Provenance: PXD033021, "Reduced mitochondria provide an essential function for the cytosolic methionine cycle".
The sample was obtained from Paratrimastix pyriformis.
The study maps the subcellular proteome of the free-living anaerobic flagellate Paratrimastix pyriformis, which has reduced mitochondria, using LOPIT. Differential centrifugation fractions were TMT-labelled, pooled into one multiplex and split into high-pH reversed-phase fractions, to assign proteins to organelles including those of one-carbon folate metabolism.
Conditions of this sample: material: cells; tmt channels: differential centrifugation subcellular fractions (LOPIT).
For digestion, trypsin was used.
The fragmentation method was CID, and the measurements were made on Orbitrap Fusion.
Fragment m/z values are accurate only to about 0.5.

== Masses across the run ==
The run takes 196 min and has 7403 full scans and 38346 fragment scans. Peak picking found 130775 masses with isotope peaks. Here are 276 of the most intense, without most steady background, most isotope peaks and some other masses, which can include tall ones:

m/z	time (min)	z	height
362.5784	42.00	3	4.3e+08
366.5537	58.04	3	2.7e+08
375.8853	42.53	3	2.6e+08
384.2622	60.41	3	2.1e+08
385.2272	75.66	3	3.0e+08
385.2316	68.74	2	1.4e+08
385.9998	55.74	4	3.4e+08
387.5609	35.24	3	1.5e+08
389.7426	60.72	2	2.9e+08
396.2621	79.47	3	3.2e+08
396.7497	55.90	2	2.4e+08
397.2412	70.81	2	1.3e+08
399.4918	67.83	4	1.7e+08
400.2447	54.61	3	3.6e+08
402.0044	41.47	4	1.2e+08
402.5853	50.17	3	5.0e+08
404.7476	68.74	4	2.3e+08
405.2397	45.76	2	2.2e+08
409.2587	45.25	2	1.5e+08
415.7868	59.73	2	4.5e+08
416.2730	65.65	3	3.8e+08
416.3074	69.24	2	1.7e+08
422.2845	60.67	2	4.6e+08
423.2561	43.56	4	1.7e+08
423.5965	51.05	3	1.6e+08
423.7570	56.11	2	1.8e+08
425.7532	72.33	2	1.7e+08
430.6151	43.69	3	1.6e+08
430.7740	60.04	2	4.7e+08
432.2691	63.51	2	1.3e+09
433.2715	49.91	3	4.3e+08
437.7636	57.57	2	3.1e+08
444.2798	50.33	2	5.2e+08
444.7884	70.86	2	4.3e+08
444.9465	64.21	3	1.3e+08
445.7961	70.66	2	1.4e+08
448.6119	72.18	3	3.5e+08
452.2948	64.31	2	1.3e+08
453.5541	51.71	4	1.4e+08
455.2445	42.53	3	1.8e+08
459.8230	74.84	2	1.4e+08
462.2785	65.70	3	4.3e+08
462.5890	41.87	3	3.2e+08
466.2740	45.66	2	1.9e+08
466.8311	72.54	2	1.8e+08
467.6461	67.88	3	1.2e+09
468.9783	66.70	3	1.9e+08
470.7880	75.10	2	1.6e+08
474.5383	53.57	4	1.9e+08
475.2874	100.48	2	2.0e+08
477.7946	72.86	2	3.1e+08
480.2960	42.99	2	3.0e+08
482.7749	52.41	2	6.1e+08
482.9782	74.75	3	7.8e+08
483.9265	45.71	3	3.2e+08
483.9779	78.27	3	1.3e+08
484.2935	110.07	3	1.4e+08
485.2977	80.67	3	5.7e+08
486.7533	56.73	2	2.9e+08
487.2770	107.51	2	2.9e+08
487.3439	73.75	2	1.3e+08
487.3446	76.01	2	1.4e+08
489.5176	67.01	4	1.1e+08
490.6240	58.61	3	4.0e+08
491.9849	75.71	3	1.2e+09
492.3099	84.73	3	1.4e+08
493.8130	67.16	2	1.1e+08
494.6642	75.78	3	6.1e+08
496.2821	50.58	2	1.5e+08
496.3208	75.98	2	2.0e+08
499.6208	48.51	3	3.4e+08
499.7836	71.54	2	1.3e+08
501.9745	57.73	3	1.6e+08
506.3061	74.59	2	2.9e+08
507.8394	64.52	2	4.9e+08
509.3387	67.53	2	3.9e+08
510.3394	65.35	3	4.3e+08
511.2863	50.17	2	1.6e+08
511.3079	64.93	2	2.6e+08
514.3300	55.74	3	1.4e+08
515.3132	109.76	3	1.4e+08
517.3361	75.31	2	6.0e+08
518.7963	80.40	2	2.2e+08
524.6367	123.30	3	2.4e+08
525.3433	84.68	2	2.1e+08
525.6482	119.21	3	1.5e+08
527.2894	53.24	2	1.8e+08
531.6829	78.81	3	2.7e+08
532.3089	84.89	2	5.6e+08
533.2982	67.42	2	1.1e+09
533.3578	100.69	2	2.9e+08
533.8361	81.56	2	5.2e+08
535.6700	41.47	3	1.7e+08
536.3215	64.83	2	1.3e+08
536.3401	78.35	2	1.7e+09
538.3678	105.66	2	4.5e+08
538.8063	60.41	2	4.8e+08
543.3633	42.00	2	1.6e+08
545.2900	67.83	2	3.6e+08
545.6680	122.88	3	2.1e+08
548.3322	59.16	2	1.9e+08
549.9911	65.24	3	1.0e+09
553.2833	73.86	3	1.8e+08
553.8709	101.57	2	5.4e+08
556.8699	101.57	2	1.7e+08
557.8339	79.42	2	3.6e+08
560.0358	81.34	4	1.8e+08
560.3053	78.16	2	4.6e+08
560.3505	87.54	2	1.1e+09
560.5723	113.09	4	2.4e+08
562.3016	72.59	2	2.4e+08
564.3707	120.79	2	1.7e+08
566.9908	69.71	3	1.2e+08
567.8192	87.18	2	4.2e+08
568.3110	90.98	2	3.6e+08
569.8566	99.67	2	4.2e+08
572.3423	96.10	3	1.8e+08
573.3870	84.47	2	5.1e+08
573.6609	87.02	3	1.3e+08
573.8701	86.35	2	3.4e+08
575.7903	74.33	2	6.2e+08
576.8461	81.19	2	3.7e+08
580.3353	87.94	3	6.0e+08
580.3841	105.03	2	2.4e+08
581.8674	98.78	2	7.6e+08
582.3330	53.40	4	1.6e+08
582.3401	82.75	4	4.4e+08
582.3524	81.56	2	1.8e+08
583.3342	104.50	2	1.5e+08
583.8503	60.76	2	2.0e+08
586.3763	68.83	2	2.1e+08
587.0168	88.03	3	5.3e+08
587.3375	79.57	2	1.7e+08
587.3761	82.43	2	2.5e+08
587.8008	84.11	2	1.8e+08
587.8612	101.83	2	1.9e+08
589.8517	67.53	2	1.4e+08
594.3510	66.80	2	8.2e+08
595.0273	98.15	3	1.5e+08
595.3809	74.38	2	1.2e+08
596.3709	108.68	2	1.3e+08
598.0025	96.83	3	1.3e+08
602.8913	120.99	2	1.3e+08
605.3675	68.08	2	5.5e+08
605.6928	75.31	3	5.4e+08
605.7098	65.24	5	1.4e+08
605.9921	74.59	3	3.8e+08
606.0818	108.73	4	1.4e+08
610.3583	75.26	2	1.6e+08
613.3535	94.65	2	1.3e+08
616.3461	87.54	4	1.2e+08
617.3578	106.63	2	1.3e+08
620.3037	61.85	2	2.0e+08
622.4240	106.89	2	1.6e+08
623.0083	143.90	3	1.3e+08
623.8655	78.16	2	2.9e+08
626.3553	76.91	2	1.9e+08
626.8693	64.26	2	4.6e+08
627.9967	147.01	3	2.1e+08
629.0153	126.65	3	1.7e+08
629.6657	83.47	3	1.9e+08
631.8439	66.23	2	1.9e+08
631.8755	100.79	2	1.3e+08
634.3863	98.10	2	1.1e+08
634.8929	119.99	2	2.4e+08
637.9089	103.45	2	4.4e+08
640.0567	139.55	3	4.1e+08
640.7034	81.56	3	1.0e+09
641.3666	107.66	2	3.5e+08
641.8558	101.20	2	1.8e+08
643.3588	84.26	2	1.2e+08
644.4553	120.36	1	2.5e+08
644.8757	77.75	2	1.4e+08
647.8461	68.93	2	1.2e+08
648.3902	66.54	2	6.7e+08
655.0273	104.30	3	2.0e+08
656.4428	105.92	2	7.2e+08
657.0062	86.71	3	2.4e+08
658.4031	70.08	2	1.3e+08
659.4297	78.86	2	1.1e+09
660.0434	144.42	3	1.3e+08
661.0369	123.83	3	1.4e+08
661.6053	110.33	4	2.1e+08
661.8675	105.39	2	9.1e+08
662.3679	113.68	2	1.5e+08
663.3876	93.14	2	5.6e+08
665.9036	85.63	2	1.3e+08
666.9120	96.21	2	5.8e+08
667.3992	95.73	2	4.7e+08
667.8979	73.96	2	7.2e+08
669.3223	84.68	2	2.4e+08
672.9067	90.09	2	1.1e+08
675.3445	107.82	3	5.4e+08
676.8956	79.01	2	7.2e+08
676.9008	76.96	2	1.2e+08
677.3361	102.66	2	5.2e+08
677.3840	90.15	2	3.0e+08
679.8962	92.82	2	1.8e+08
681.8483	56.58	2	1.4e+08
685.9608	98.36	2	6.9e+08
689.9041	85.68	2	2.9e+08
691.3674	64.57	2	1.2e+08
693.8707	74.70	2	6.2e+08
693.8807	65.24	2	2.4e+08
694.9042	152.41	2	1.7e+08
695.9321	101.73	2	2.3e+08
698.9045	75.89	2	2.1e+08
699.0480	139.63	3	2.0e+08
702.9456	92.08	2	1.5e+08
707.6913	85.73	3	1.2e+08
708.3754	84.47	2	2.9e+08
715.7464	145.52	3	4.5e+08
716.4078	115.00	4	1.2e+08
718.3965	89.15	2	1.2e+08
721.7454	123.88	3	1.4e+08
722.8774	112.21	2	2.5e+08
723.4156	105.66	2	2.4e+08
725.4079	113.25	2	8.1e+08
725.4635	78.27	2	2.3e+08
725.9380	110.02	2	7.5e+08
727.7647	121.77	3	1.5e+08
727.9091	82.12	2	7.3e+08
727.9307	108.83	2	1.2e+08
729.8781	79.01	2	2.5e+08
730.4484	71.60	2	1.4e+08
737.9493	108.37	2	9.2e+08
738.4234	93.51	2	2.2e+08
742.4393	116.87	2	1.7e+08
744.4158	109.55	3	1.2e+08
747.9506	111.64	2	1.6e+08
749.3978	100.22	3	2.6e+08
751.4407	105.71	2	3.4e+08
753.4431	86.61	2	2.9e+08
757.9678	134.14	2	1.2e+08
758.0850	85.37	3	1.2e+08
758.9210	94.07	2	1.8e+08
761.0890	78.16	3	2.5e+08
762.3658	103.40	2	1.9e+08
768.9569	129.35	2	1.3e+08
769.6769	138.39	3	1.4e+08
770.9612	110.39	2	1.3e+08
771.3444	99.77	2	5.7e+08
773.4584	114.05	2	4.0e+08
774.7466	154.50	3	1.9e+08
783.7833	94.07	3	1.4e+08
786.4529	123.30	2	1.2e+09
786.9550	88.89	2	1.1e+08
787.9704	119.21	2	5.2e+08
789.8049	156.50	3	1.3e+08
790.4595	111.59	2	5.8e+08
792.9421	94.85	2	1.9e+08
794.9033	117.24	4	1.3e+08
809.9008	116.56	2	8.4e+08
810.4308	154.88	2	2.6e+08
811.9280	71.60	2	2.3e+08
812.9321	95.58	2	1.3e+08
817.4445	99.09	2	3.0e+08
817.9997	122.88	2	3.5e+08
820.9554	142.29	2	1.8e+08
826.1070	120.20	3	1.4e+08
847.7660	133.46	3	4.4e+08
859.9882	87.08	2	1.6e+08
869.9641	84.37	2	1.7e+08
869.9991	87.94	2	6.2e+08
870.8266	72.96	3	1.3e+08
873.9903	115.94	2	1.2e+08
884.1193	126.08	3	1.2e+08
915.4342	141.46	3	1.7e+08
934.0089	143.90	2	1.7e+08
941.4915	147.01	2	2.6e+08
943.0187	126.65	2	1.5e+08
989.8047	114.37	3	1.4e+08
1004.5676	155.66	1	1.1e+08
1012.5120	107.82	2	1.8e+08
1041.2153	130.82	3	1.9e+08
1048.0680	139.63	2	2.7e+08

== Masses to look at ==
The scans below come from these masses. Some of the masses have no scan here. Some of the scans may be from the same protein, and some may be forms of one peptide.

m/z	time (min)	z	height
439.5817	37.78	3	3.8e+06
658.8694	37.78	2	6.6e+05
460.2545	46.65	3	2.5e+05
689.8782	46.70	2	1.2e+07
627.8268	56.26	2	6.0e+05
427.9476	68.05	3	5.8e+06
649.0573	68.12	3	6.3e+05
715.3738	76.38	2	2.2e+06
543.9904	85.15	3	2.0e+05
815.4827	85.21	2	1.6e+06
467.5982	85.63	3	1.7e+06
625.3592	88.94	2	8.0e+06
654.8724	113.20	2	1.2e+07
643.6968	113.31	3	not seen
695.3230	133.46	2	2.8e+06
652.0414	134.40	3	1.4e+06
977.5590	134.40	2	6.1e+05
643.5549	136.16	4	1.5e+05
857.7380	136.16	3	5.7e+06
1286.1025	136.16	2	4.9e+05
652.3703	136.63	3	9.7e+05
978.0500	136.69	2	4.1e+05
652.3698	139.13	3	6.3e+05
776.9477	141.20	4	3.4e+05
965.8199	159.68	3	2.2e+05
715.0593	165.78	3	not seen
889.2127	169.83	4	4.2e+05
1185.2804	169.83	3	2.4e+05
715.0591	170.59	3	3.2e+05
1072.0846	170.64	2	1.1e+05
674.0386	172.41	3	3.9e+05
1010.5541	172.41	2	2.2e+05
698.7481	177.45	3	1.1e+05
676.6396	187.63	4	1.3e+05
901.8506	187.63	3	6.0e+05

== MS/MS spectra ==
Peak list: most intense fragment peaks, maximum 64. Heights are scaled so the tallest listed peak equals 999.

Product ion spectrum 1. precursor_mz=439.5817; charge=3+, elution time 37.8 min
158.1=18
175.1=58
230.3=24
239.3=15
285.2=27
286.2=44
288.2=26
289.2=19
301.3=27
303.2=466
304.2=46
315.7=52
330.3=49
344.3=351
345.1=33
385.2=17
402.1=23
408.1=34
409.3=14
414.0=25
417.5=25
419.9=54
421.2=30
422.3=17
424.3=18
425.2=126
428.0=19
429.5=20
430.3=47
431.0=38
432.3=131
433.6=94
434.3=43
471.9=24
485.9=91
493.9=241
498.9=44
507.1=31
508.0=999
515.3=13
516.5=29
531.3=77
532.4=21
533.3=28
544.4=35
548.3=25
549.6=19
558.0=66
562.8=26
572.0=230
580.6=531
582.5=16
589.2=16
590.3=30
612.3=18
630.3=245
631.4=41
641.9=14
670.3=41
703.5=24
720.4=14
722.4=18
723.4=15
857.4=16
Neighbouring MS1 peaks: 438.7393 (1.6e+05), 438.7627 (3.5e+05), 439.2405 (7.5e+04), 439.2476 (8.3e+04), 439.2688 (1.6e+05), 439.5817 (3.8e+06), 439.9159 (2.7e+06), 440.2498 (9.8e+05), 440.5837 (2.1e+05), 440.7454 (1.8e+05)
Sequence: (+229.16)-AMVRPTEQR
Certainty: firm
Runners-up: none
Matched peaks: 175.1 is y1; 285.2 is y2-H2O; 286.2 is y2-NH3; 301.3 is b1; 303.2 is y2; 315.7 is y5^2+; 344.3 is b4^2+; 432.3 is y3 or b2; 433.6 is prec-H2O^3+; 508.0 is b7^2+; 531.3 is b3; 532.4 is b3 13C; 533.3 is y4; 572.0 is b8^2+; 630.3 is y5; 631.4 is y5 13C

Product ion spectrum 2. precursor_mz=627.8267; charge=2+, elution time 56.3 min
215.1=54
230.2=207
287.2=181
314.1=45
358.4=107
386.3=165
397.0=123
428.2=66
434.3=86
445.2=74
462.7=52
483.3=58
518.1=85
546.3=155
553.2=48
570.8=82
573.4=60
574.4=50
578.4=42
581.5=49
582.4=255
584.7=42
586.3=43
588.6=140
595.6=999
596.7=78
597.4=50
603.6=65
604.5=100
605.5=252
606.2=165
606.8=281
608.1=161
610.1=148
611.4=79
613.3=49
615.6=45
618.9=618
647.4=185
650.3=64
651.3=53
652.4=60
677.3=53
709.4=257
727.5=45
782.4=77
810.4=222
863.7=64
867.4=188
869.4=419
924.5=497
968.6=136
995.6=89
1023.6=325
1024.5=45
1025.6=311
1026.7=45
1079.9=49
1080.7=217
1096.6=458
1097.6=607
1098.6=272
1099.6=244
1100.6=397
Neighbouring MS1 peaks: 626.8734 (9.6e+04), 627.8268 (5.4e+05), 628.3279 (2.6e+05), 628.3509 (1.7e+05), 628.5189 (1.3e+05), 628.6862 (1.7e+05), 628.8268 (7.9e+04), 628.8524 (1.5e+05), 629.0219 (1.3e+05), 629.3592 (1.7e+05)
Sequence: (+229.16)-GVC(+57.02)TYGGVGR
Certainty: firm
Runners-up: none
Matched peaks: 215.1 is y2-NH3; 287.2 is b1; 314.1 is y3-NH3; 358.4 is a2; 386.3 is b2; 428.2 is y5-NH3; 445.2 is y5; 546.3 is b3; 618.9 is prec-H2O^2+; 647.4 is b4; 709.4 is y7; 810.4 is b5; 867.4 is b6; 869.4 is y8; 924.5 is b7; 968.6 is y9; 1023.6 is b8; 1024.5 is b8 13C; 1080.7 is b9

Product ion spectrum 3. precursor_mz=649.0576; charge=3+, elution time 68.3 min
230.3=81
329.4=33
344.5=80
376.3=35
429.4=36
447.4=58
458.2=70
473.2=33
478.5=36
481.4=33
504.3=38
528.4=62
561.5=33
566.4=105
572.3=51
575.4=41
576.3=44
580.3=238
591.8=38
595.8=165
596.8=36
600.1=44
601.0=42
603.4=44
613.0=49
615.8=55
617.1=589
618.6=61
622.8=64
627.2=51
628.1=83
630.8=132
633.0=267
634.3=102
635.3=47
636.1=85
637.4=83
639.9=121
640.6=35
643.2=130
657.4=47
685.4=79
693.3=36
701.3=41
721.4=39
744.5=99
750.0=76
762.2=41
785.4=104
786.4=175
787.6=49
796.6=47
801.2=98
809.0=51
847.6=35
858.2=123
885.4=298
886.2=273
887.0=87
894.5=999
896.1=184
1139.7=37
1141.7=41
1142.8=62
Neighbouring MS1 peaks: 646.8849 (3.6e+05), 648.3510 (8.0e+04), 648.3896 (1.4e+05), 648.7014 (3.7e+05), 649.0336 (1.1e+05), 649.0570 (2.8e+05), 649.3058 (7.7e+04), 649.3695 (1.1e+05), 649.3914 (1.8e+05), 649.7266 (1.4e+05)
Sequence: (+229.16)-VENQ(+0.98)TK(+229.16)PIEAK(+229.16)
Certainty: fair
Runners-up: (+229.16)-VEN(+0.98)QTK(+229.16)PIEAK(+229.16) [speculative]
Matched peaks (best match): 329.4 is b1; 376.3 is y1; 429.4 is y2-H2O; 447.4 is y2; 458.2 is b2; 576.3 is y3; 580.3 is b6^2+; 643.2 is prec-H2O^3+; 685.4 is b8^2+; 701.3 is b4; 744.5 is y9^2+; 750.0 is b9^2+; 785.4 is b10^2+; 786.4 is y5; 787.6 is y5 13C; 809.0 is y10^2+

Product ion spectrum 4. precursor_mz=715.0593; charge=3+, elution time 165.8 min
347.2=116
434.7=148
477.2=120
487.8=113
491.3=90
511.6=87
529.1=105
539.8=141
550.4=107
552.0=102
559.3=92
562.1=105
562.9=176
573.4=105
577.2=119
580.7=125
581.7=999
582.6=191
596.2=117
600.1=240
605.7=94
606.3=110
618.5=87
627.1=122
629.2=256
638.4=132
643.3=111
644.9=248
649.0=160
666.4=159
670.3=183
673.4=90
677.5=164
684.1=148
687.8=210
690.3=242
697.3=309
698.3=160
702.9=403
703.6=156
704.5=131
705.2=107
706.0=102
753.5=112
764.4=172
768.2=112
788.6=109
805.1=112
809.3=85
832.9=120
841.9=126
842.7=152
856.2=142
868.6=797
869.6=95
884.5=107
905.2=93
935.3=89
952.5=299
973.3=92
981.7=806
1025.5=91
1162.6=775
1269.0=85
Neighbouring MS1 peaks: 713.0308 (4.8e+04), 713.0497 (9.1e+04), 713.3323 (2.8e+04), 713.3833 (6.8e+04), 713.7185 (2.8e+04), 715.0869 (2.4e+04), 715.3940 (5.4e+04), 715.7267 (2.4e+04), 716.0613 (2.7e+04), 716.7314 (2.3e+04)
Sequence: (+229.16)-LPTLVDIPLFDQTNN(+0.98)GR
Certainty: good
Runners-up: (+229.16)-LPTLVDIPLFDQTN(+0.98)NGR [speculative]
Matched peaks (best match): 347.2 is y3; 539.8 is b8^2+; 562.1 is y5; 581.7 is y10^2+; 638.4 is y11^2+; 670.3 is b10^2+; 673.4 is y6-NH3; 690.3 is y6; 753.5 is b5; 868.6 is b6; 869.6 is b6 13C; 952.5 is y8; 981.7 is b7; 1162.6 is y10

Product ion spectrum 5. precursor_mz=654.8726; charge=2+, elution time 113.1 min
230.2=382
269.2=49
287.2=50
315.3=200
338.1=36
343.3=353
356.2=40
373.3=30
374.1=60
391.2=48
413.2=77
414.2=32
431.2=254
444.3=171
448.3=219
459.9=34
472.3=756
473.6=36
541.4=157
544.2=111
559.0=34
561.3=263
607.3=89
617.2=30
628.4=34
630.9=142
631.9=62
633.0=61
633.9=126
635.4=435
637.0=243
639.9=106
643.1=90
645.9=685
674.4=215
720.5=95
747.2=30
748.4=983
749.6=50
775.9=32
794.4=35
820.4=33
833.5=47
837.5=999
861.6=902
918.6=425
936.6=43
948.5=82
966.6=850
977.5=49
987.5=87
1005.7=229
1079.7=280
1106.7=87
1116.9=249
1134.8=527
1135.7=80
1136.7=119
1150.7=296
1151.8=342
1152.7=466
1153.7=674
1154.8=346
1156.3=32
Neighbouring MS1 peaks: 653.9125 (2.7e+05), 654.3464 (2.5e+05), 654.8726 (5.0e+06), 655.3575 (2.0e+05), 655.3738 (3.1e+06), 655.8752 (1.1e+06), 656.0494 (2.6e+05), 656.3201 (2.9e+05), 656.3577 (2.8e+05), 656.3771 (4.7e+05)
Sequence: (+229.16)-LEYLLGSER
Certainty: firm
Runners-up: none
Matched peaks: 287.2 is y2-NH3; 315.3 is a1; 343.3 is b1; 373.3 is y3-H2O; 374.1 is y3-NH3; 391.2 is y3; 431.2 is y4-NH3; 444.3 is a2; 448.3 is y4; 472.3 is b2; 561.3 is y5; 635.4 is b3; 645.9 is prec-H2O^2+; 674.4 is y6; 720.5 is a4; 748.4 is b4; 749.6 is b4 13C; 833.5 is a5; 837.5 is y7; 861.6 is b5; 918.6 is b6; 948.5 is y8-H2O; 966.6 is y8; 1005.7 is b7; 1106.7 is a8; 1134.8 is b8; 1135.7 is b8 13C

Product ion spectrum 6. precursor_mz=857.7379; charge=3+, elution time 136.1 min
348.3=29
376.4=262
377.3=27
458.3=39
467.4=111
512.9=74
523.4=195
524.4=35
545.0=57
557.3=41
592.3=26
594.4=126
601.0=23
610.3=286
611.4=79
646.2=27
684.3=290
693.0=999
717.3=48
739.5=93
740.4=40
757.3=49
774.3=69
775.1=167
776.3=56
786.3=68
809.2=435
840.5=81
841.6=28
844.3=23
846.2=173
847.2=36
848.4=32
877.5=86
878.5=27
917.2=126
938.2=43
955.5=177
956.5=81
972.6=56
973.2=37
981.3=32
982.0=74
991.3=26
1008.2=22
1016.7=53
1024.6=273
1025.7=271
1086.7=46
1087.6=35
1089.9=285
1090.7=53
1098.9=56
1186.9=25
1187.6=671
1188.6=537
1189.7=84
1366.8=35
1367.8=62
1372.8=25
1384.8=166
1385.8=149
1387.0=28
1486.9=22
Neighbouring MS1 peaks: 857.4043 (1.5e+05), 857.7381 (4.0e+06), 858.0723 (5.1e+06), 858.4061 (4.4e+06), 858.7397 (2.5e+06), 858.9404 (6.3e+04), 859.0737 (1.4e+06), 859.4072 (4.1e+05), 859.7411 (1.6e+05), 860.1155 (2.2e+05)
Sequence: (+229.16)-IDVC(+57.02)C(+57.02)FYPSNMDTESFK(+229.16)
Certainty: firm
Runners-up: none
Matched peaks: 376.4 is y1; 377.3 is y1 13C; 458.3 is b2; 523.4 is y2; 524.4 is y2 13C; 557.3 is b3; 594.4 is b7^2+; 601.0 is y8^2+; 610.3 is y3; 611.4 is y3 13C; 684.3 is y10-H2O^2+ or y10-NH3^2+; 693.0 is y10^2+; 717.3 is b4; 739.5 is y4; 740.4 is y4 13C; 809.2 is b11^2+; 840.5 is y5; 841.6 is y5 13C; 877.5 is b5; 878.5 is b5 13C; 917.2 is b13^2+; 955.5 is y6; 956.5 is y6 13C; 972.6 is b14-H2O^2+; 1008.2 is y14^2+; 1024.6 is b6; 1086.7 is y7; 1087.6 is y7 13C; 1089.9 is b16-H2O^2+ or b16-NH3^2+; 1187.6 is b7; 1188.6 is b7 13C; 1384.8 is y10; 1385.8 is y10 13C

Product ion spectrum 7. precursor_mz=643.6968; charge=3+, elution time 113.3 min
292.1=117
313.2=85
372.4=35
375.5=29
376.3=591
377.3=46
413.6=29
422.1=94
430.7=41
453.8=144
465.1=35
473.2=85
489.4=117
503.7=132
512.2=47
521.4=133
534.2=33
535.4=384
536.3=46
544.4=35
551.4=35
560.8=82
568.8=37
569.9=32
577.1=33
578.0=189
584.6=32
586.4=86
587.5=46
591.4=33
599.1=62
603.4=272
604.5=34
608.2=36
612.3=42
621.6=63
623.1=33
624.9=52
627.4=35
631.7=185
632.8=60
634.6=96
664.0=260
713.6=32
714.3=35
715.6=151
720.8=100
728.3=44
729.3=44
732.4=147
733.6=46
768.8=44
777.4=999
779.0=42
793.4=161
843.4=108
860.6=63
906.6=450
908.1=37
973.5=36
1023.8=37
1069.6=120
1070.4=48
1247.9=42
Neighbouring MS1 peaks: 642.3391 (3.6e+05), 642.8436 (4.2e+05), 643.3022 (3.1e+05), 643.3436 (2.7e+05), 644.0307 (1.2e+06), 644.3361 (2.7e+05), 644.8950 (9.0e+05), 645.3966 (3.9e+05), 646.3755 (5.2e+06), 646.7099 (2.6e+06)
Sequence: (+229.16)-ASYIEIYQENLK(+229.16)
Certainty: firm
Runners-up: none
Matched peaks: 376.3 is y1; 377.3 is y1 13C; 453.8 is b6^2+; 489.4 is y2; 535.4 is b7^2+; 551.4 is b3; 568.8 is y7^2+; 586.4 is y3-NH3; 603.4 is y3; 604.5 is y3 13C; 664.0 is b9^2+; 720.8 is b10^2+; 732.4 is y4; 733.6 is y4 13C; 777.4 is b11^2+; 793.4 is b5; 843.4 is y5-NH3; 860.6 is y5; 906.6 is b6; 1069.6 is b7; 1070.4 is b7 13C

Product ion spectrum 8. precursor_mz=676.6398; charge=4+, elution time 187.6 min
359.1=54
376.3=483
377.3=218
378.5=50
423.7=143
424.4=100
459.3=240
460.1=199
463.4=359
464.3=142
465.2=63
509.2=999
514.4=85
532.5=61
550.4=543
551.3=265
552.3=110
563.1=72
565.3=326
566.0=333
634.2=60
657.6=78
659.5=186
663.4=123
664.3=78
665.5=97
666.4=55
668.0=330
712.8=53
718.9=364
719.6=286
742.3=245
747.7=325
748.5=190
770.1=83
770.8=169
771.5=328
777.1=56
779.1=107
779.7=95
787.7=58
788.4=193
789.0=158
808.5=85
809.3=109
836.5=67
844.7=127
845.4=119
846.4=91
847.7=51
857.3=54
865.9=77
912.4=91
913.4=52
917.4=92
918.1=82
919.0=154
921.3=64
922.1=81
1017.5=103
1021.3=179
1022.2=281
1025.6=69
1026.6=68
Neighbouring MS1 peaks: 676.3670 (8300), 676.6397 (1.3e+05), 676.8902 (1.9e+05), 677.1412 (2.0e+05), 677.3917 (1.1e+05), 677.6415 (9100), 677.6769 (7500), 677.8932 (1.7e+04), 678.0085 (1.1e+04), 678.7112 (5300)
Sequence: (+229.16)-FEQLVAVLDQNEIIQALSSK(+229.16)
Certainty: firm
Runners-up: none
Matched peaks: 376.3 is y1; 463.4 is y2; 464.3 is y2 13C; 532.5 is y3-H2O; 550.4 is y3; 551.3 is y3 13C; 663.4 is y4; 808.5 is b12^2+; 844.7 is y13^2+; 1021.3 is b16^2+

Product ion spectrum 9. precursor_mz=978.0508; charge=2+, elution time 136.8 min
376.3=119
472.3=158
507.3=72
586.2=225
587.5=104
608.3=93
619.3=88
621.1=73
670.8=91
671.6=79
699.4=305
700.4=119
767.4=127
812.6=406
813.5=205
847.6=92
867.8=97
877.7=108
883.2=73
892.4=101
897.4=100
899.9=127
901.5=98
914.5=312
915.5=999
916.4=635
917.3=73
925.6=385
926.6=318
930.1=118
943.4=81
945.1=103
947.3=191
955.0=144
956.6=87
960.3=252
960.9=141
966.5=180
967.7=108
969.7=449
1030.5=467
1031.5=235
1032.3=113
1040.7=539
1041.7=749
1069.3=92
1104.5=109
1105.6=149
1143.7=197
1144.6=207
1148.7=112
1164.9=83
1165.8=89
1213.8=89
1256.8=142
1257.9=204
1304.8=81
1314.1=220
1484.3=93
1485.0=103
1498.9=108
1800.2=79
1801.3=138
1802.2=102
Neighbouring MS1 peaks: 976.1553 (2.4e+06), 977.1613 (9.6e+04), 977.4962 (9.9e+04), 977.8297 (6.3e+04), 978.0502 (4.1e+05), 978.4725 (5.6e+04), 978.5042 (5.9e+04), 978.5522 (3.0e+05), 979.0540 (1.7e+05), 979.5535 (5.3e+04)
Sequence: (+229.16)-LENILLN(+0.98)GSYTMK(+229.16)
Certainty: firm
Runners-up: none
Matched peaks: 376.3 is y1; 472.3 is b2; 507.3 is y2; 608.3 is y3; 699.4 is b4; 700.4 is b4 13C; 812.6 is b5; 813.5 is b5 13C; 915.5 is y6; 916.4 is y6 13C; 925.6 is b6; 1030.5 is y7; 1031.5 is y7 13C; 1040.7 is b7; 1143.7 is y8; 1256.8 is y9

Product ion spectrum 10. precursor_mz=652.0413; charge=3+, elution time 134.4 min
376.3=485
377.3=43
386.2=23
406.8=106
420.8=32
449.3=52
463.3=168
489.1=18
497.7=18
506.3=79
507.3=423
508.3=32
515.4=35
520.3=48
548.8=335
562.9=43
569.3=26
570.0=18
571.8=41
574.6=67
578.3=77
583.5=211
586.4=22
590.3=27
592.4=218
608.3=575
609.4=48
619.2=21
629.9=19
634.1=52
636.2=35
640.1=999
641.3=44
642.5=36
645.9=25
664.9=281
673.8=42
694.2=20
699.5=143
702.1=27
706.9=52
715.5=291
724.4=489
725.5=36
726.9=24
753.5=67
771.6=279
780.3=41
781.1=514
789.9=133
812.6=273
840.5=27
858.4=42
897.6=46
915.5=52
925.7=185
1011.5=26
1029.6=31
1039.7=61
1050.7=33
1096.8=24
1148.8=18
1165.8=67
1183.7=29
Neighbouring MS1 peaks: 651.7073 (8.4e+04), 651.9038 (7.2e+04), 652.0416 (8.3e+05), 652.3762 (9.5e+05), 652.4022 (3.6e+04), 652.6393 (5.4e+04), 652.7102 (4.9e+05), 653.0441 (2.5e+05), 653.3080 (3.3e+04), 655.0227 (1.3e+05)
Relative to scan 9, this peptide measures about 0.98 Da lighter. Recurring here: scan 9's b4, b5, b6, y1, y2, y3 and y6.
Sequence: (+229.16)-LENILLNGSYTMK(+229.16)
Certainty: firm
Runners-up: none
Matched peaks: 376.3 is y1; 377.3 is y1 13C; 406.8 is b5^2+; 463.3 is b6^2+; 507.3 is y2; 508.3 is y2 13C; 515.4 is y7^2+; 548.8 is b8^2+; 571.8 is y8^2+; 583.5 is b9-H2O^2+; 586.4 is b3; 592.4 is b9^2+; 608.3 is y3; 609.4 is y3 13C; 664.9 is b10-H2O^2+; 699.5 is b4; 715.5 is b11-H2O^2+; 724.4 is b11^2+; 753.5 is y4-H2O; 771.6 is y4; 781.1 is b12-H2O^2+; 789.9 is b12^2+; 812.6 is b5; 840.5 is y5-H2O; 858.4 is y5; 915.5 is y6; 925.7 is b6; 1029.6 is y7; 1039.7 is b7; 1096.8 is b8; 1183.7 is b9

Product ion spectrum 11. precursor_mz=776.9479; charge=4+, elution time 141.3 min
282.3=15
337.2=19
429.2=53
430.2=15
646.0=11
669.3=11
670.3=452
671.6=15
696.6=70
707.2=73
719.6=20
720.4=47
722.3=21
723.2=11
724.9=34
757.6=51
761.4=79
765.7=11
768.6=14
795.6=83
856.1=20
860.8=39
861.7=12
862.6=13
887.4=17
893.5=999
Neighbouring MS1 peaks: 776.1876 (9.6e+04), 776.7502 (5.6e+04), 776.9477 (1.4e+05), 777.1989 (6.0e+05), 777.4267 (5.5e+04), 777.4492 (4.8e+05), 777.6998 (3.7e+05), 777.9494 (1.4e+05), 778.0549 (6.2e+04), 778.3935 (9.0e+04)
Sequence: unknown

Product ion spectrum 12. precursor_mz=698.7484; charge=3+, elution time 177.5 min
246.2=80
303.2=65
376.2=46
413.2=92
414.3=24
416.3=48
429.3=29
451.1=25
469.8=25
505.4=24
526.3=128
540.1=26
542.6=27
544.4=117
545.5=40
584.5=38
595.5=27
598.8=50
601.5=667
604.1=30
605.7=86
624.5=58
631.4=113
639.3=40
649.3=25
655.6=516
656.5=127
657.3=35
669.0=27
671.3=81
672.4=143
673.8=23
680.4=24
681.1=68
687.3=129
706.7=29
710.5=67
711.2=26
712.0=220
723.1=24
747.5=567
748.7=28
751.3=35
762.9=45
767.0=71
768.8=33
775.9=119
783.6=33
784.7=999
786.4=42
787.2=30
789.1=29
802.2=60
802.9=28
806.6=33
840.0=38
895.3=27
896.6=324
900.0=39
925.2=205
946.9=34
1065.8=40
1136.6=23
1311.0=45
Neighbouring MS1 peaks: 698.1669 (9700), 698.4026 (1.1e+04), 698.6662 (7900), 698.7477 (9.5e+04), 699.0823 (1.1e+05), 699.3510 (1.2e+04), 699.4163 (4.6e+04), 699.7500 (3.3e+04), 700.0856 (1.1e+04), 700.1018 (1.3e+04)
Sequence: (+229.16)-SLQLIPWELLAGQLGAR
Certainty: firm
Runners-up: none
Matched peaks: 246.2 is y2; 303.2 is y3; 416.3 is y4; 526.3 is y5-H2O; 544.4 is y5; 545.5 is y5 13C; 601.5 is y6; 655.6 is b9^2+; 672.4 is y7; 712.0 is b10^2+; 747.5 is b11^2+; 767.0 is b12-H2O^2+; 775.9 is b12^2+; 784.7 is b5; 896.6 is b14^2+; 925.2 is b15^2+

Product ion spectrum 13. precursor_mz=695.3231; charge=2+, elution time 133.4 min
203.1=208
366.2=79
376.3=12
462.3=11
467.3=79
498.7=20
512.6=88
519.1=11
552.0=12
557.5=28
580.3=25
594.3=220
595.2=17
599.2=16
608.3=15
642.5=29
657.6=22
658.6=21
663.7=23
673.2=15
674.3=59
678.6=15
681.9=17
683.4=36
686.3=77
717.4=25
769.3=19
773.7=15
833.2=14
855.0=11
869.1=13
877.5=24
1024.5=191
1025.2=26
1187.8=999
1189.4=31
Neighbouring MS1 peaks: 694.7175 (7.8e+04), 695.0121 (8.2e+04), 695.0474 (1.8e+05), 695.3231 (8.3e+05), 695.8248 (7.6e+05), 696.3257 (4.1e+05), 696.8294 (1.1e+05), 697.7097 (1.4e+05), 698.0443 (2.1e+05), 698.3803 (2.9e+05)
Against scan 6, this peptide measures about 1181.56 Da lighter. Shared peaks include that scan's b3, b4, b5, b6 and b7. Shifted by that mass: scan 6's y10 to 203.1 (y2 here).
Sequence: (+229.16)-IDVC(+57.02)C(+57.02)FYPS
Certainty: firm
Runners-up: none
Matched peaks: 203.1 is y2; 366.2 is y3; 557.5 is b3; 686.3 is prec-H2O^2+; 717.4 is b4; 877.5 is b5; 1024.5 is b6; 1187.8 is b7

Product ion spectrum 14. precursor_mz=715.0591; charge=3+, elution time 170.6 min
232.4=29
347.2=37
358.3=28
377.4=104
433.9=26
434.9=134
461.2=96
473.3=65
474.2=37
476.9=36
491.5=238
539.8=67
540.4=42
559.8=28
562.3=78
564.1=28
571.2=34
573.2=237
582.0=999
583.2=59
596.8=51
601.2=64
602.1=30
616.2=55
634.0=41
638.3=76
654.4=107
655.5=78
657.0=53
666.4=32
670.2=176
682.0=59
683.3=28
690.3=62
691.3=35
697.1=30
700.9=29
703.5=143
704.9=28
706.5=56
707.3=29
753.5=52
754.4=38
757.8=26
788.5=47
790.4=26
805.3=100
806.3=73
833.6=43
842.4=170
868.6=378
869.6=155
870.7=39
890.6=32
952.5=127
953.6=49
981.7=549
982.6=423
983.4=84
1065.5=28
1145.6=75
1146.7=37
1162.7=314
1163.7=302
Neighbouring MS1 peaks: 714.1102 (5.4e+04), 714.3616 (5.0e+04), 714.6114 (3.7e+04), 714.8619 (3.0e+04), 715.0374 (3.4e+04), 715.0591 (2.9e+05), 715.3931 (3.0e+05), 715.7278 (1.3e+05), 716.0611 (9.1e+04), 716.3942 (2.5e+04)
The same precursor as scan 4, but 5 min later. Recurring here: scan 4's b10^2+, y3, y5, y6, y8, y10, y10^2+ and y11^2+.
Sequence: (+229.16)-LPTLVDIPLFDQTNN(+0.98)GR
Certainty: good
Runners-up: none
Matched peaks: 347.2 is y3; 377.4 is b5^2+; 434.9 is b6^2+; 461.2 is y4; 476.9 is y8^2+; 491.5 is b7^2+; 539.8 is b8^2+; 562.3 is y5; 582.0 is y10^2+; 638.3 is y11^2+; 654.4 is b4; 670.2 is b10^2+; 690.3 is y6; 691.3 is y6 13C; 753.5 is b5; 805.3 is y7; 842.4 is b13^2+; 868.6 is b6; 869.6 is b6 13C; 952.5 is y8; 981.7 is b7; 982.6 is b7 13C; 1065.5 is y9; 1162.7 is y10

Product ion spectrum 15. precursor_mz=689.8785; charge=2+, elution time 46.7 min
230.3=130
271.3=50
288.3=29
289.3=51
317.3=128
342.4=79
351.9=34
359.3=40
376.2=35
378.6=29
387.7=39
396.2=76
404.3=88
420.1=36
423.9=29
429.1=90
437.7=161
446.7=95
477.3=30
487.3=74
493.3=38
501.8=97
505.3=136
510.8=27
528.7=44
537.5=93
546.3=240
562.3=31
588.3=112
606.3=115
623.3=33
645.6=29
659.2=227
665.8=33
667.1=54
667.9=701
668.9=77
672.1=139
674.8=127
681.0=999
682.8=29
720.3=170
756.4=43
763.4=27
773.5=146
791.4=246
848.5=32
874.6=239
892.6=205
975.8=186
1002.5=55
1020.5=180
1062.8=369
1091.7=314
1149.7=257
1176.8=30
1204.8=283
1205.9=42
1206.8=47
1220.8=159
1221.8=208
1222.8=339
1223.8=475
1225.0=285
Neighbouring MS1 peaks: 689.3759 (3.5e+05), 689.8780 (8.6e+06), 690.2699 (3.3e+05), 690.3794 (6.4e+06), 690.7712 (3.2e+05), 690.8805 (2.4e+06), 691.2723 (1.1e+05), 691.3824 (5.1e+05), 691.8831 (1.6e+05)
Sequence: (+229.16)-SSTTNATQALR
Certainty: firm
Runners-up: none
Matched peaks: 271.3 is y2-NH3; 288.3 is y2; 289.3 is a1; 317.3 is b1; 359.3 is y3; 376.2 is a2; 404.3 is b2; 437.7 is y8^2+; 477.3 is a3; 505.3 is b3; 588.3 is y5 or b4-H2O; 606.3 is b4; 681.0 is prec-H2O^2+; 720.3 is b5; 756.4 is y7-NH3; 763.4 is a6; 773.5 is y7; 791.4 is b6; 874.6 is y8; 892.6 is b7; 975.8 is y9; 1002.5 is b8-H2O; 1020.5 is b8; 1062.8 is y10; 1091.7 is b9; 1204.8 is b10; 1205.9 is b10 13C

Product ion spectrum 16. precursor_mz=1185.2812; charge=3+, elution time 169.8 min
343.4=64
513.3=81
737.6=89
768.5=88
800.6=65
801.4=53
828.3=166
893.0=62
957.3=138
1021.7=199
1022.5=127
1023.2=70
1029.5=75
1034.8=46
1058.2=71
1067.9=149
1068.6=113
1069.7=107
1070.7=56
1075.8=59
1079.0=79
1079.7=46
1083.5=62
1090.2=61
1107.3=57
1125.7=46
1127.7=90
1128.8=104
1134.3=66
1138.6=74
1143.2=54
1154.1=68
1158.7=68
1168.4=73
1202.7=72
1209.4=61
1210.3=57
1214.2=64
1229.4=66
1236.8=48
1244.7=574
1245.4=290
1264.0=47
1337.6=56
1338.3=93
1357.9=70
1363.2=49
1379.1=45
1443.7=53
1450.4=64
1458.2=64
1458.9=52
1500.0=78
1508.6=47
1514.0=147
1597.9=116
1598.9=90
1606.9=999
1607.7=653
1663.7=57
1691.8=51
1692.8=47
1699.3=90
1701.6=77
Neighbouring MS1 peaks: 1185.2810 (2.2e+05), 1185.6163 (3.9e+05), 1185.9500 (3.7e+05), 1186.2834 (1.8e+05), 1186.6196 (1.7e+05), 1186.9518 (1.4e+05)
Sequence: (+229.16)-LPTVQIADAMQDEEERELEVVESSLPAAVR
Certainty: firm
Runners-up: none
Matched peaks: 343.4 is b1; 513.3 is y5; 768.5 is b5; 800.6 is y8; 828.3 is y15^2+; 957.3 is y17^2+; 1021.7 is y18^2+; 1067.9 is b8; 1079.0 is y19^2+; 1127.7 is y11; 1138.6 is b9; 1143.2 is y20^2+; 1214.2 is b19^2+

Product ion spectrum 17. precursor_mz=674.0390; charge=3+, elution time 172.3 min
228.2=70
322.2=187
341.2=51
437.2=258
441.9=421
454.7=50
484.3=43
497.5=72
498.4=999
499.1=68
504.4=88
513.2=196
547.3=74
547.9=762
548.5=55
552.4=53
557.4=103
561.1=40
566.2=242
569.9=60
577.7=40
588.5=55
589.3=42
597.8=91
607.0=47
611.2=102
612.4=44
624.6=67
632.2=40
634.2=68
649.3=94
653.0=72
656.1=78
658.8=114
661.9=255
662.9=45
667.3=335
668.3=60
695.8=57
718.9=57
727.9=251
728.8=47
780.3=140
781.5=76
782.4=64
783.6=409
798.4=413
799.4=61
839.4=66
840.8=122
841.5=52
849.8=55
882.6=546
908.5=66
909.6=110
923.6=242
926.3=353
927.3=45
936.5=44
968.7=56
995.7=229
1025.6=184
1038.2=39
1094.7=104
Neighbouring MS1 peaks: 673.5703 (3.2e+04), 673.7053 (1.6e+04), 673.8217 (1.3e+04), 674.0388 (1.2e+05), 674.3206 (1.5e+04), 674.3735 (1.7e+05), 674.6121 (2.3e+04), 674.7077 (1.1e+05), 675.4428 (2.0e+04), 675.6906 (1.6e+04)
Sequence: (+229.16)-LITPEVIVQMTEDFR
Certainty: firm
Runners-up: none
Matched peaks: 322.2 is y2; 437.2 is y3; 441.9 is b6^2+; 498.4 is b7^2+; 504.4 is y8-H2O^2+; 513.2 is y8^2+; 547.9 is b8^2+; 557.4 is b3; 566.2 is y4; 569.9 is y9^2+; 649.3 is y5-H2O; 667.3 is y5; 668.3 is y5 13C; 727.9 is b11^2+; 780.3 is y6-H2O; 781.5 is y6-H2O 13C; 783.6 is b5 or b12-H2O^2+; 798.4 is y6; 799.4 is y6 13C; 839.4 is y14^2+; 882.6 is b6; 923.6 is b14^2+; 926.3 is y7; 927.3 is y7 13C; 995.7 is b7; 1025.6 is y8; 1094.7 is b8

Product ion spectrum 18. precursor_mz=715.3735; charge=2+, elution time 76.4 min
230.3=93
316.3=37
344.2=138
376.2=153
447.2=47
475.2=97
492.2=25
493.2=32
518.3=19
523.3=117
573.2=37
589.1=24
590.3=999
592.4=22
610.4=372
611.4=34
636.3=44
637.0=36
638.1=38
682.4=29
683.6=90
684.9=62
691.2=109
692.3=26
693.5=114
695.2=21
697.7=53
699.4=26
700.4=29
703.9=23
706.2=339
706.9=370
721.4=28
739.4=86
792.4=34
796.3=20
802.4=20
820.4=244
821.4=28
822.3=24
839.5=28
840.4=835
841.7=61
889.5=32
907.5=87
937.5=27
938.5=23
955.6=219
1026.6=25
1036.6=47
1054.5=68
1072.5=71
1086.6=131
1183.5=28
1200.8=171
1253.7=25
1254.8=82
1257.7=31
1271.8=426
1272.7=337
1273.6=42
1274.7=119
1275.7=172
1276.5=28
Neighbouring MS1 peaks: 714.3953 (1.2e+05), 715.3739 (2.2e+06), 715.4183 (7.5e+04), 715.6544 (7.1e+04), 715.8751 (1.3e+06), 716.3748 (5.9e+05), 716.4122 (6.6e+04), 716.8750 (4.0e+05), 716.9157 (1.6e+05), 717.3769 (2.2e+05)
Against scan 6, the neutral mass is about 1141.46 Da lighter. Shared peaks include scan 6's y1, y2, y3, y4, y5, y6 and y7.
Sequence: (+229.16)-NMDTESFK(+229.16)
Certainty: firm
Runners-up: none
Matched peaks: 316.3 is a1; 344.2 is b1; 376.2 is y1; 447.2 is a2; 475.2 is b2; 523.3 is y2; 573.2 is b3-NH3; 590.3 is b3; 592.4 is y3-H2O; 610.4 is y3; 611.4 is y3 13C; 706.2 is prec-H2O^2+; 721.4 is y4-H2O; 739.4 is y4; 792.4 is a5; 802.4 is b5-H2O; 820.4 is b5; 821.4 is b5 13C; 840.4 is y5; 889.5 is b6-H2O; 907.5 is b6; 937.5 is y6-H2O; 955.6 is y6; 1036.6 is b7-H2O; 1054.5 is b7; 1086.6 is y7

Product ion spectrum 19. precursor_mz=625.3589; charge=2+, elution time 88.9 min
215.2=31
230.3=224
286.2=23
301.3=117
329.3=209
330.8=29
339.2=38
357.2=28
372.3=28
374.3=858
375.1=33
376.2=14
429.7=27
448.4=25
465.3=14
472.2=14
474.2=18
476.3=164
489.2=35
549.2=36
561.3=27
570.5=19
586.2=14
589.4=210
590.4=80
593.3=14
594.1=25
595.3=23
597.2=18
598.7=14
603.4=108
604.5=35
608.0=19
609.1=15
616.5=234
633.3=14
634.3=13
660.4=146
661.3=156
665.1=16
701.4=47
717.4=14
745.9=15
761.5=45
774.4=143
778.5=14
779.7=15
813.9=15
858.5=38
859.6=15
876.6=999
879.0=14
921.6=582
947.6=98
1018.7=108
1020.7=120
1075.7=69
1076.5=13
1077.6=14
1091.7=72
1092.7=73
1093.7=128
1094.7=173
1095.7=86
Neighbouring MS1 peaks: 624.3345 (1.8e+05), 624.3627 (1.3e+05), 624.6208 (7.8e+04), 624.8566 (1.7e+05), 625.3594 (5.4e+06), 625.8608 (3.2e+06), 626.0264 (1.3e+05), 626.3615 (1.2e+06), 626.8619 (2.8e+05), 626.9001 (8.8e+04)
Sequence: (+229.16)-VFLATDAAGR
Certainty: firm
Runners-up: none
Matched peaks: 215.2 is y2-NH3; 286.2 is y3-NH3; 301.3 is a1; 329.3 is b1; 357.2 is y4-NH3; 374.3 is y4; 375.1 is y4 13C; 448.4 is a2; 476.3 is b2; 489.2 is y5; 561.3 is a3; 589.4 is b3; 616.5 is prec-H2O^2+; 660.4 is b4; 661.3 is y7; 761.5 is b5; 774.4 is y8; 858.5 is b6-H2O; 859.6 is b6-H2O 13C; 876.6 is b6; 921.6 is y9; 947.6 is b7; 1018.7 is b8; 1075.7 is b9; 1076.5 is b9 13C

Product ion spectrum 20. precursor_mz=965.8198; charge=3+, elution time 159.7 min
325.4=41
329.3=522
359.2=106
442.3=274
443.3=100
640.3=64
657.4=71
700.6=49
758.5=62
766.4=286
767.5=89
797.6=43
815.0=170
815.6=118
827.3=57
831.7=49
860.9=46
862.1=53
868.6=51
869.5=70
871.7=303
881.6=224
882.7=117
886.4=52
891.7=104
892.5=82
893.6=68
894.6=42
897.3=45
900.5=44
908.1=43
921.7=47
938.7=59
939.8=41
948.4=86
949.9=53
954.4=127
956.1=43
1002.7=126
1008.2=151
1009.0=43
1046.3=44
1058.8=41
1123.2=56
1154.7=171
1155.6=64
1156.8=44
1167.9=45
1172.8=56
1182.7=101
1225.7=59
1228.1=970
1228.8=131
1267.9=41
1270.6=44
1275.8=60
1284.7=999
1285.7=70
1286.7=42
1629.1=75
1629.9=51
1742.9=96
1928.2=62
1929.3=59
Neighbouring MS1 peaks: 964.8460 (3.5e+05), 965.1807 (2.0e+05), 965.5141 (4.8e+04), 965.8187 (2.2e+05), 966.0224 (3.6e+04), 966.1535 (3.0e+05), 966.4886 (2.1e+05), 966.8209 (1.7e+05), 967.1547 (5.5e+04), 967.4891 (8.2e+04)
Sequence: (+229.16)-EPPDEANSLMSDILWSDPQVLPGR
Certainty: good
Runners-up: none
Matched peaks: 329.3 is y3; 359.2 is b1; 442.3 is y4; 443.3 is y4 13C; 758.5 is b12^2+; 766.4 is y7; 767.5 is y7 13C; 797.6 is b5; 815.0 is b13^2+; 868.6 is b6; 871.7 is b14^2+; 881.6 is y8; 882.7 is y8 13C; 1008.2 is b16^2+; 1154.7 is y10; 1155.6 is y10 13C; 1182.7 is b9; 1228.1 is b20^2+

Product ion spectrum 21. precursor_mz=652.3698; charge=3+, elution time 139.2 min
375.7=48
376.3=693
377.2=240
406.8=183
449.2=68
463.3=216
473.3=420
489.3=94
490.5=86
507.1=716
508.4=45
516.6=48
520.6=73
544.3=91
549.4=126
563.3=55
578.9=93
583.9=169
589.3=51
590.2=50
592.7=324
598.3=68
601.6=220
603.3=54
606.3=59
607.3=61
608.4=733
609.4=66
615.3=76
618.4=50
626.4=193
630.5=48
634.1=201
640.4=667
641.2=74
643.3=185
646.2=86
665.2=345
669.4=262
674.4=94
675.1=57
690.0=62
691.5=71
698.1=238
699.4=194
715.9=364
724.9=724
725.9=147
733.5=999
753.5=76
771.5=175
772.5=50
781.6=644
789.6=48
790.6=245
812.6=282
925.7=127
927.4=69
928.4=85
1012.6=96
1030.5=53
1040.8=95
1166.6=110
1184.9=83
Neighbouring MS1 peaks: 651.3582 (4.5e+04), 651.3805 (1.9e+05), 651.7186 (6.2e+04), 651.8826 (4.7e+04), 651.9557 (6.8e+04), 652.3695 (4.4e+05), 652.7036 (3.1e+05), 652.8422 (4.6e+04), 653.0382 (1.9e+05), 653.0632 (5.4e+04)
The same neutral mass as scan 9, in a different charge state, but 2 min later. The peaks in common include that scan's b4, b5, b6, y1, y3 and y7.
Sequence: (+229.16)-LENILLN(+0.98)GSYTMK(+229.16)
Certainty: firm
Runners-up: none
Matched peaks: 376.3 is y1; 377.2 is y1 13C; 406.8 is b5^2+; 463.3 is b6^2+; 489.3 is y2-H2O; 549.4 is b8^2+; 563.3 is y8-H2O^2+; 583.9 is b9-H2O^2+; 592.7 is b9^2+; 608.4 is y3; 609.4 is y3 13C; 674.4 is b10^2+; 699.4 is b4; 715.9 is b11-H2O^2+; 724.9 is b11^2+; 753.5 is y4-H2O; 771.5 is y4; 772.5 is y4 13C; 781.6 is b12-H2O^2+; 790.6 is b12^2+; 812.6 is b5; 925.7 is b6; 1030.5 is y7

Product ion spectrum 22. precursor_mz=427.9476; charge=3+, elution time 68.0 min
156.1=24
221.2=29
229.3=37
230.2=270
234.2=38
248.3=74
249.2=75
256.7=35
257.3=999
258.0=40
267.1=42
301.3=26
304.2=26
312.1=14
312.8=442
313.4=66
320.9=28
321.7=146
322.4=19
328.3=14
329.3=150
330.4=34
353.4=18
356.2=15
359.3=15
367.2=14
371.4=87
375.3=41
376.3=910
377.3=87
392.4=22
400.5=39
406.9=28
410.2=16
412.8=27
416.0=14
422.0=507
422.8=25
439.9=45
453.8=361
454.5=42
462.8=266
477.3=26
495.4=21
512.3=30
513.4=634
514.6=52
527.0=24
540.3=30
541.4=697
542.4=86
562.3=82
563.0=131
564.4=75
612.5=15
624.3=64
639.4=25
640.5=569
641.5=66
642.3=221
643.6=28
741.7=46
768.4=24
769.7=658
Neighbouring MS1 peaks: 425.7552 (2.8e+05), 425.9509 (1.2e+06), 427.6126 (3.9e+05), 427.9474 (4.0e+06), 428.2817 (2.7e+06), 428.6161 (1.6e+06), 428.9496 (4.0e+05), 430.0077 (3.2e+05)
Sequence: (+229.16)-VVLVEHK(+229.16)
Certainty: firm
Runners-up: none
Matched peaks: 257.3 is y2^2+; 301.3 is a1; 320.9 is b4^2+; 321.7 is y3^2+; 329.3 is b1; 371.4 is y4^2+; 376.3 is y1; 377.3 is y1 13C; 422.0 is prec-H2O^3+; 453.8 is b6^2+; 495.4 is y2-H2O; 513.4 is y2; 541.4 is b3; 542.4 is b3 13C; 640.5 is b4; 641.5 is b4 13C; 642.3 is y3; 769.7 is b5

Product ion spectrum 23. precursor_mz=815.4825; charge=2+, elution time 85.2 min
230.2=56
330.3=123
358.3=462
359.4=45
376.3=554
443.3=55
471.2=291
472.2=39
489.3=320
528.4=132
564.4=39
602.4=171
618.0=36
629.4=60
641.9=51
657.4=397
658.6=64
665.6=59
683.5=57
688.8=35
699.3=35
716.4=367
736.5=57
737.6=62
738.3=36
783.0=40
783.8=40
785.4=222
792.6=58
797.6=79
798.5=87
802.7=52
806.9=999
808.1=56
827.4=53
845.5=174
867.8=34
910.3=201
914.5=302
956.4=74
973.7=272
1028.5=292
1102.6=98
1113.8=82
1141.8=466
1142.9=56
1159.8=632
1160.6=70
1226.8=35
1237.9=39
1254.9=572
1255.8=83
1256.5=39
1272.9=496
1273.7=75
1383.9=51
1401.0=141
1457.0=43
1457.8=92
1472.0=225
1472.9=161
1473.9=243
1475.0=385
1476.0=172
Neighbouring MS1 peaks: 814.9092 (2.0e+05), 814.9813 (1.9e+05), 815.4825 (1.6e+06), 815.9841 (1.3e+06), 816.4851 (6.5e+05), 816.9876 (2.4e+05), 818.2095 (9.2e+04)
Sequence: (+229.16)-QLGEQENIIK(+229.16)
Certainty: firm
Runners-up: none
Matched peaks: 330.3 is a1; 358.3 is b1; 376.3 is y1; 443.3 is a2; 471.2 is b2; 472.2 is b2 13C; 489.3 is y2; 528.4 is b3; 602.4 is y3; 629.4 is a4; 657.4 is b4; 716.4 is y4; 785.4 is b5; 806.9 is prec-H2O^2+; 845.5 is y5; 914.5 is b6; 973.7 is y6; 1028.5 is b7; 1102.6 is y7; 1141.8 is b8; 1142.9 is b8 13C; 1159.8 is y8; 1160.6 is y8 13C; 1254.9 is b9; 1255.8 is b9 13C; 1272.9 is y9; 1273.7 is y9 13C

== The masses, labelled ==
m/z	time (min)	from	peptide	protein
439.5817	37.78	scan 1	(+229.16)-AMVRPTEQR	3-ketodihydrosphingosine reductase (A0ABQ8UCV7)
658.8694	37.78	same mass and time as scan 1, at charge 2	(+229.16)-AMVRPTEQR	3-ketodihydrosphingosine reductase (A0ABQ8UCV7)
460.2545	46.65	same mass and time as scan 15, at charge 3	(+229.16)-SSTTNATQALR	CBL-interacting protein kinase 23 (A0ABQ8UU28)
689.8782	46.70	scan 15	(+229.16)-SSTTNATQALR	CBL-interacting protein kinase 23 (A0ABQ8UU28)
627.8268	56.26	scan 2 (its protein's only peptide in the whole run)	(+229.16)-GVC(+57.02)TYGGVGR	Transmembrane amino acid transporter (A0ABQ8UWD5) (rests on one peptide)
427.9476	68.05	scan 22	(+229.16)-VVLVEHK(+229.16)	3-ketodihydrosphingosine reductase (A0ABQ8UCV7)
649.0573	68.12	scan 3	(+229.16)-VENQ(+0.98)TK(+229.16)PIEAK(+229.16) (site uncertain)	3-ketodihydrosphingosine reductase (A0ABQ8UCV7)
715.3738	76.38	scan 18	(+229.16)-NMDTESFK(+229.16)	3-ketodihydrosphingosine reductase (A0ABQ8UCV7)
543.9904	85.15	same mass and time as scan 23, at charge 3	(+229.16)-QLGEQENIIK(+229.16)	CBL-interacting protein kinase 23 (A0ABQ8UU28)
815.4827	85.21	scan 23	(+229.16)-QLGEQENIIK(+229.16)	CBL-interacting protein kinase 23 (A0ABQ8UU28)
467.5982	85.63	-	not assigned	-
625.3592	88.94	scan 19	(+229.16)-VFLATDAAGR	CBL-interacting protein kinase 23 (A0ABQ8UU28)
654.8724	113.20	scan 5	(+229.16)-LEYLLGSER	CBL-interacting protein kinase 23 (A0ABQ8UU28)
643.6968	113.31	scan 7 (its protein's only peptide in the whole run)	(+229.16)-ASYIEIYQENLK(+229.16)	Kinesin-like protein (A0ABQ8UA72) (rests on one peptide)
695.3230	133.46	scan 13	(+229.16)-IDVC(+57.02)C(+57.02)FYPS	3-ketodihydrosphingosine reductase (A0ABQ8UCV7)
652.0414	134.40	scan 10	(+229.16)-LENILLNGSYTMK(+229.16)	CBL-interacting protein kinase 23 (A0ABQ8UU28)
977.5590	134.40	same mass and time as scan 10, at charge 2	(+229.16)-LENILLNGSYTMK(+229.16)	CBL-interacting protein kinase 23 (A0ABQ8UU28)
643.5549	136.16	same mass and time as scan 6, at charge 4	(+229.16)-IDVC(+57.02)C(+57.02)FYPSNMDTESFK(+229.16)	3-ketodihydrosphingosine reductase (A0ABQ8UCV7)
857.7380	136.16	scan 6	(+229.16)-IDVC(+57.02)C(+57.02)FYPSNMDTESFK(+229.16)	3-ketodihydrosphingosine reductase (A0ABQ8UCV7)
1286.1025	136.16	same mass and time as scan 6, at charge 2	(+229.16)-IDVC(+57.02)C(+57.02)FYPSNMDTESFK(+229.16)	3-ketodihydrosphingosine reductase (A0ABQ8UCV7)
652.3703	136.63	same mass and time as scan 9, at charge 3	(+229.16)-LENILLN(+0.98)GSYTMK(+229.16)	CBL-interacting protein kinase 23 (A0ABQ8UU28)
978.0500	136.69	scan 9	(+229.16)-LENILLN(+0.98)GSYTMK(+229.16)	CBL-interacting protein kinase 23 (A0ABQ8UU28)
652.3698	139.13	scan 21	(+229.16)-LENILLN(+0.98)GSYTMK(+229.16)	CBL-interacting protein kinase 23 (A0ABQ8UU28)
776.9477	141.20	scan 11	not assigned	-
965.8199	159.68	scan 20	(+229.16)-EPPDEANSLMSDILWSDPQVLPGR	Serine/threonine-protein phosphatase (A0ABQ8US54)
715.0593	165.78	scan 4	(+229.16)-LPTLVDIPLFDQTNN(+0.98)GR (site uncertain)	Serine/threonine-protein phosphatase (A0ABQ8US54)
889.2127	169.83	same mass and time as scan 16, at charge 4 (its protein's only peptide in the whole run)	(+229.16)-LPTVQIADAMQDEEERELEVVESSLPAAVR	Transmembrane 9 superfamily member (A0ABQ8U9B9) (rests on one peptide)
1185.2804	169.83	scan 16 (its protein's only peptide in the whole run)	(+229.16)-LPTVQIADAMQDEEERELEVVESSLPAAVR	Transmembrane 9 superfamily member (A0ABQ8U9B9) (rests on one peptide)
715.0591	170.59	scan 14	(+229.16)-LPTLVDIPLFDQTNN(+0.98)GR	Serine/threonine-protein phosphatase (A0ABQ8US54)
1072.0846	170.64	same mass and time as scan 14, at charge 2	(+229.16)-LPTLVDIPLFDQTNN(+0.98)GR	Serine/threonine-protein phosphatase (A0ABQ8US54)
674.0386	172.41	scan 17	(+229.16)-LITPEVIVQMTEDFR	Serine/threonine-protein phosphatase (A0ABQ8US54)
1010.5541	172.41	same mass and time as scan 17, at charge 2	(+229.16)-LITPEVIVQMTEDFR	Serine/threonine-protein phosphatase (A0ABQ8US54)
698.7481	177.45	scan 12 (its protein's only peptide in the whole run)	(+229.16)-SLQLIPWELLAGQLGAR	Uncharacterized protein (A0ABQ8UW80) (rests on one peptide)
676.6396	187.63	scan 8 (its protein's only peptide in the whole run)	(+229.16)-FEQLVAVLDQNEIIQALSSK(+229.16)	UDP-N-acetylglucosamine transferase subunit ALG13 (A0ABQ8UWP5) (rests on one peptide)
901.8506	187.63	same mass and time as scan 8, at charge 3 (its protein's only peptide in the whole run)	(+229.16)-FEQLVAVLDQNEIIQALSSK(+229.16)	UDP-N-acetylglucosamine transferase subunit ALG13 (A0ABQ8UWP5) (rests on one peptide)

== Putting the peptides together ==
- Scans 1, 3, 6, 13, 18 and 22: 6 peptides of 3-ketodihydrosphingosine reductase (PAPYR_7502, A0ABQ8UCV7). These scans cover residues 197-205, 339-366 and 441-447 of its 477 residues.
- Scans 4, 14, 17 and 20: 3 peptides of Serine/threonine-protein phosphatase (PAPYR_3563, A0ABQ8US54). These scans cover residues 216-230, 254-270 and 421-444 of its 550 residues.
- Scans 5, 9, 10, 15, 19, 21 and 23: 5 peptides of CBL-interacting protein kinase 23 (PAPYR_619, A0ABQ8UU28). These scans cover residues 203-212, 222-232, 239-248, 310-322 and 547-555 of its 621 residues.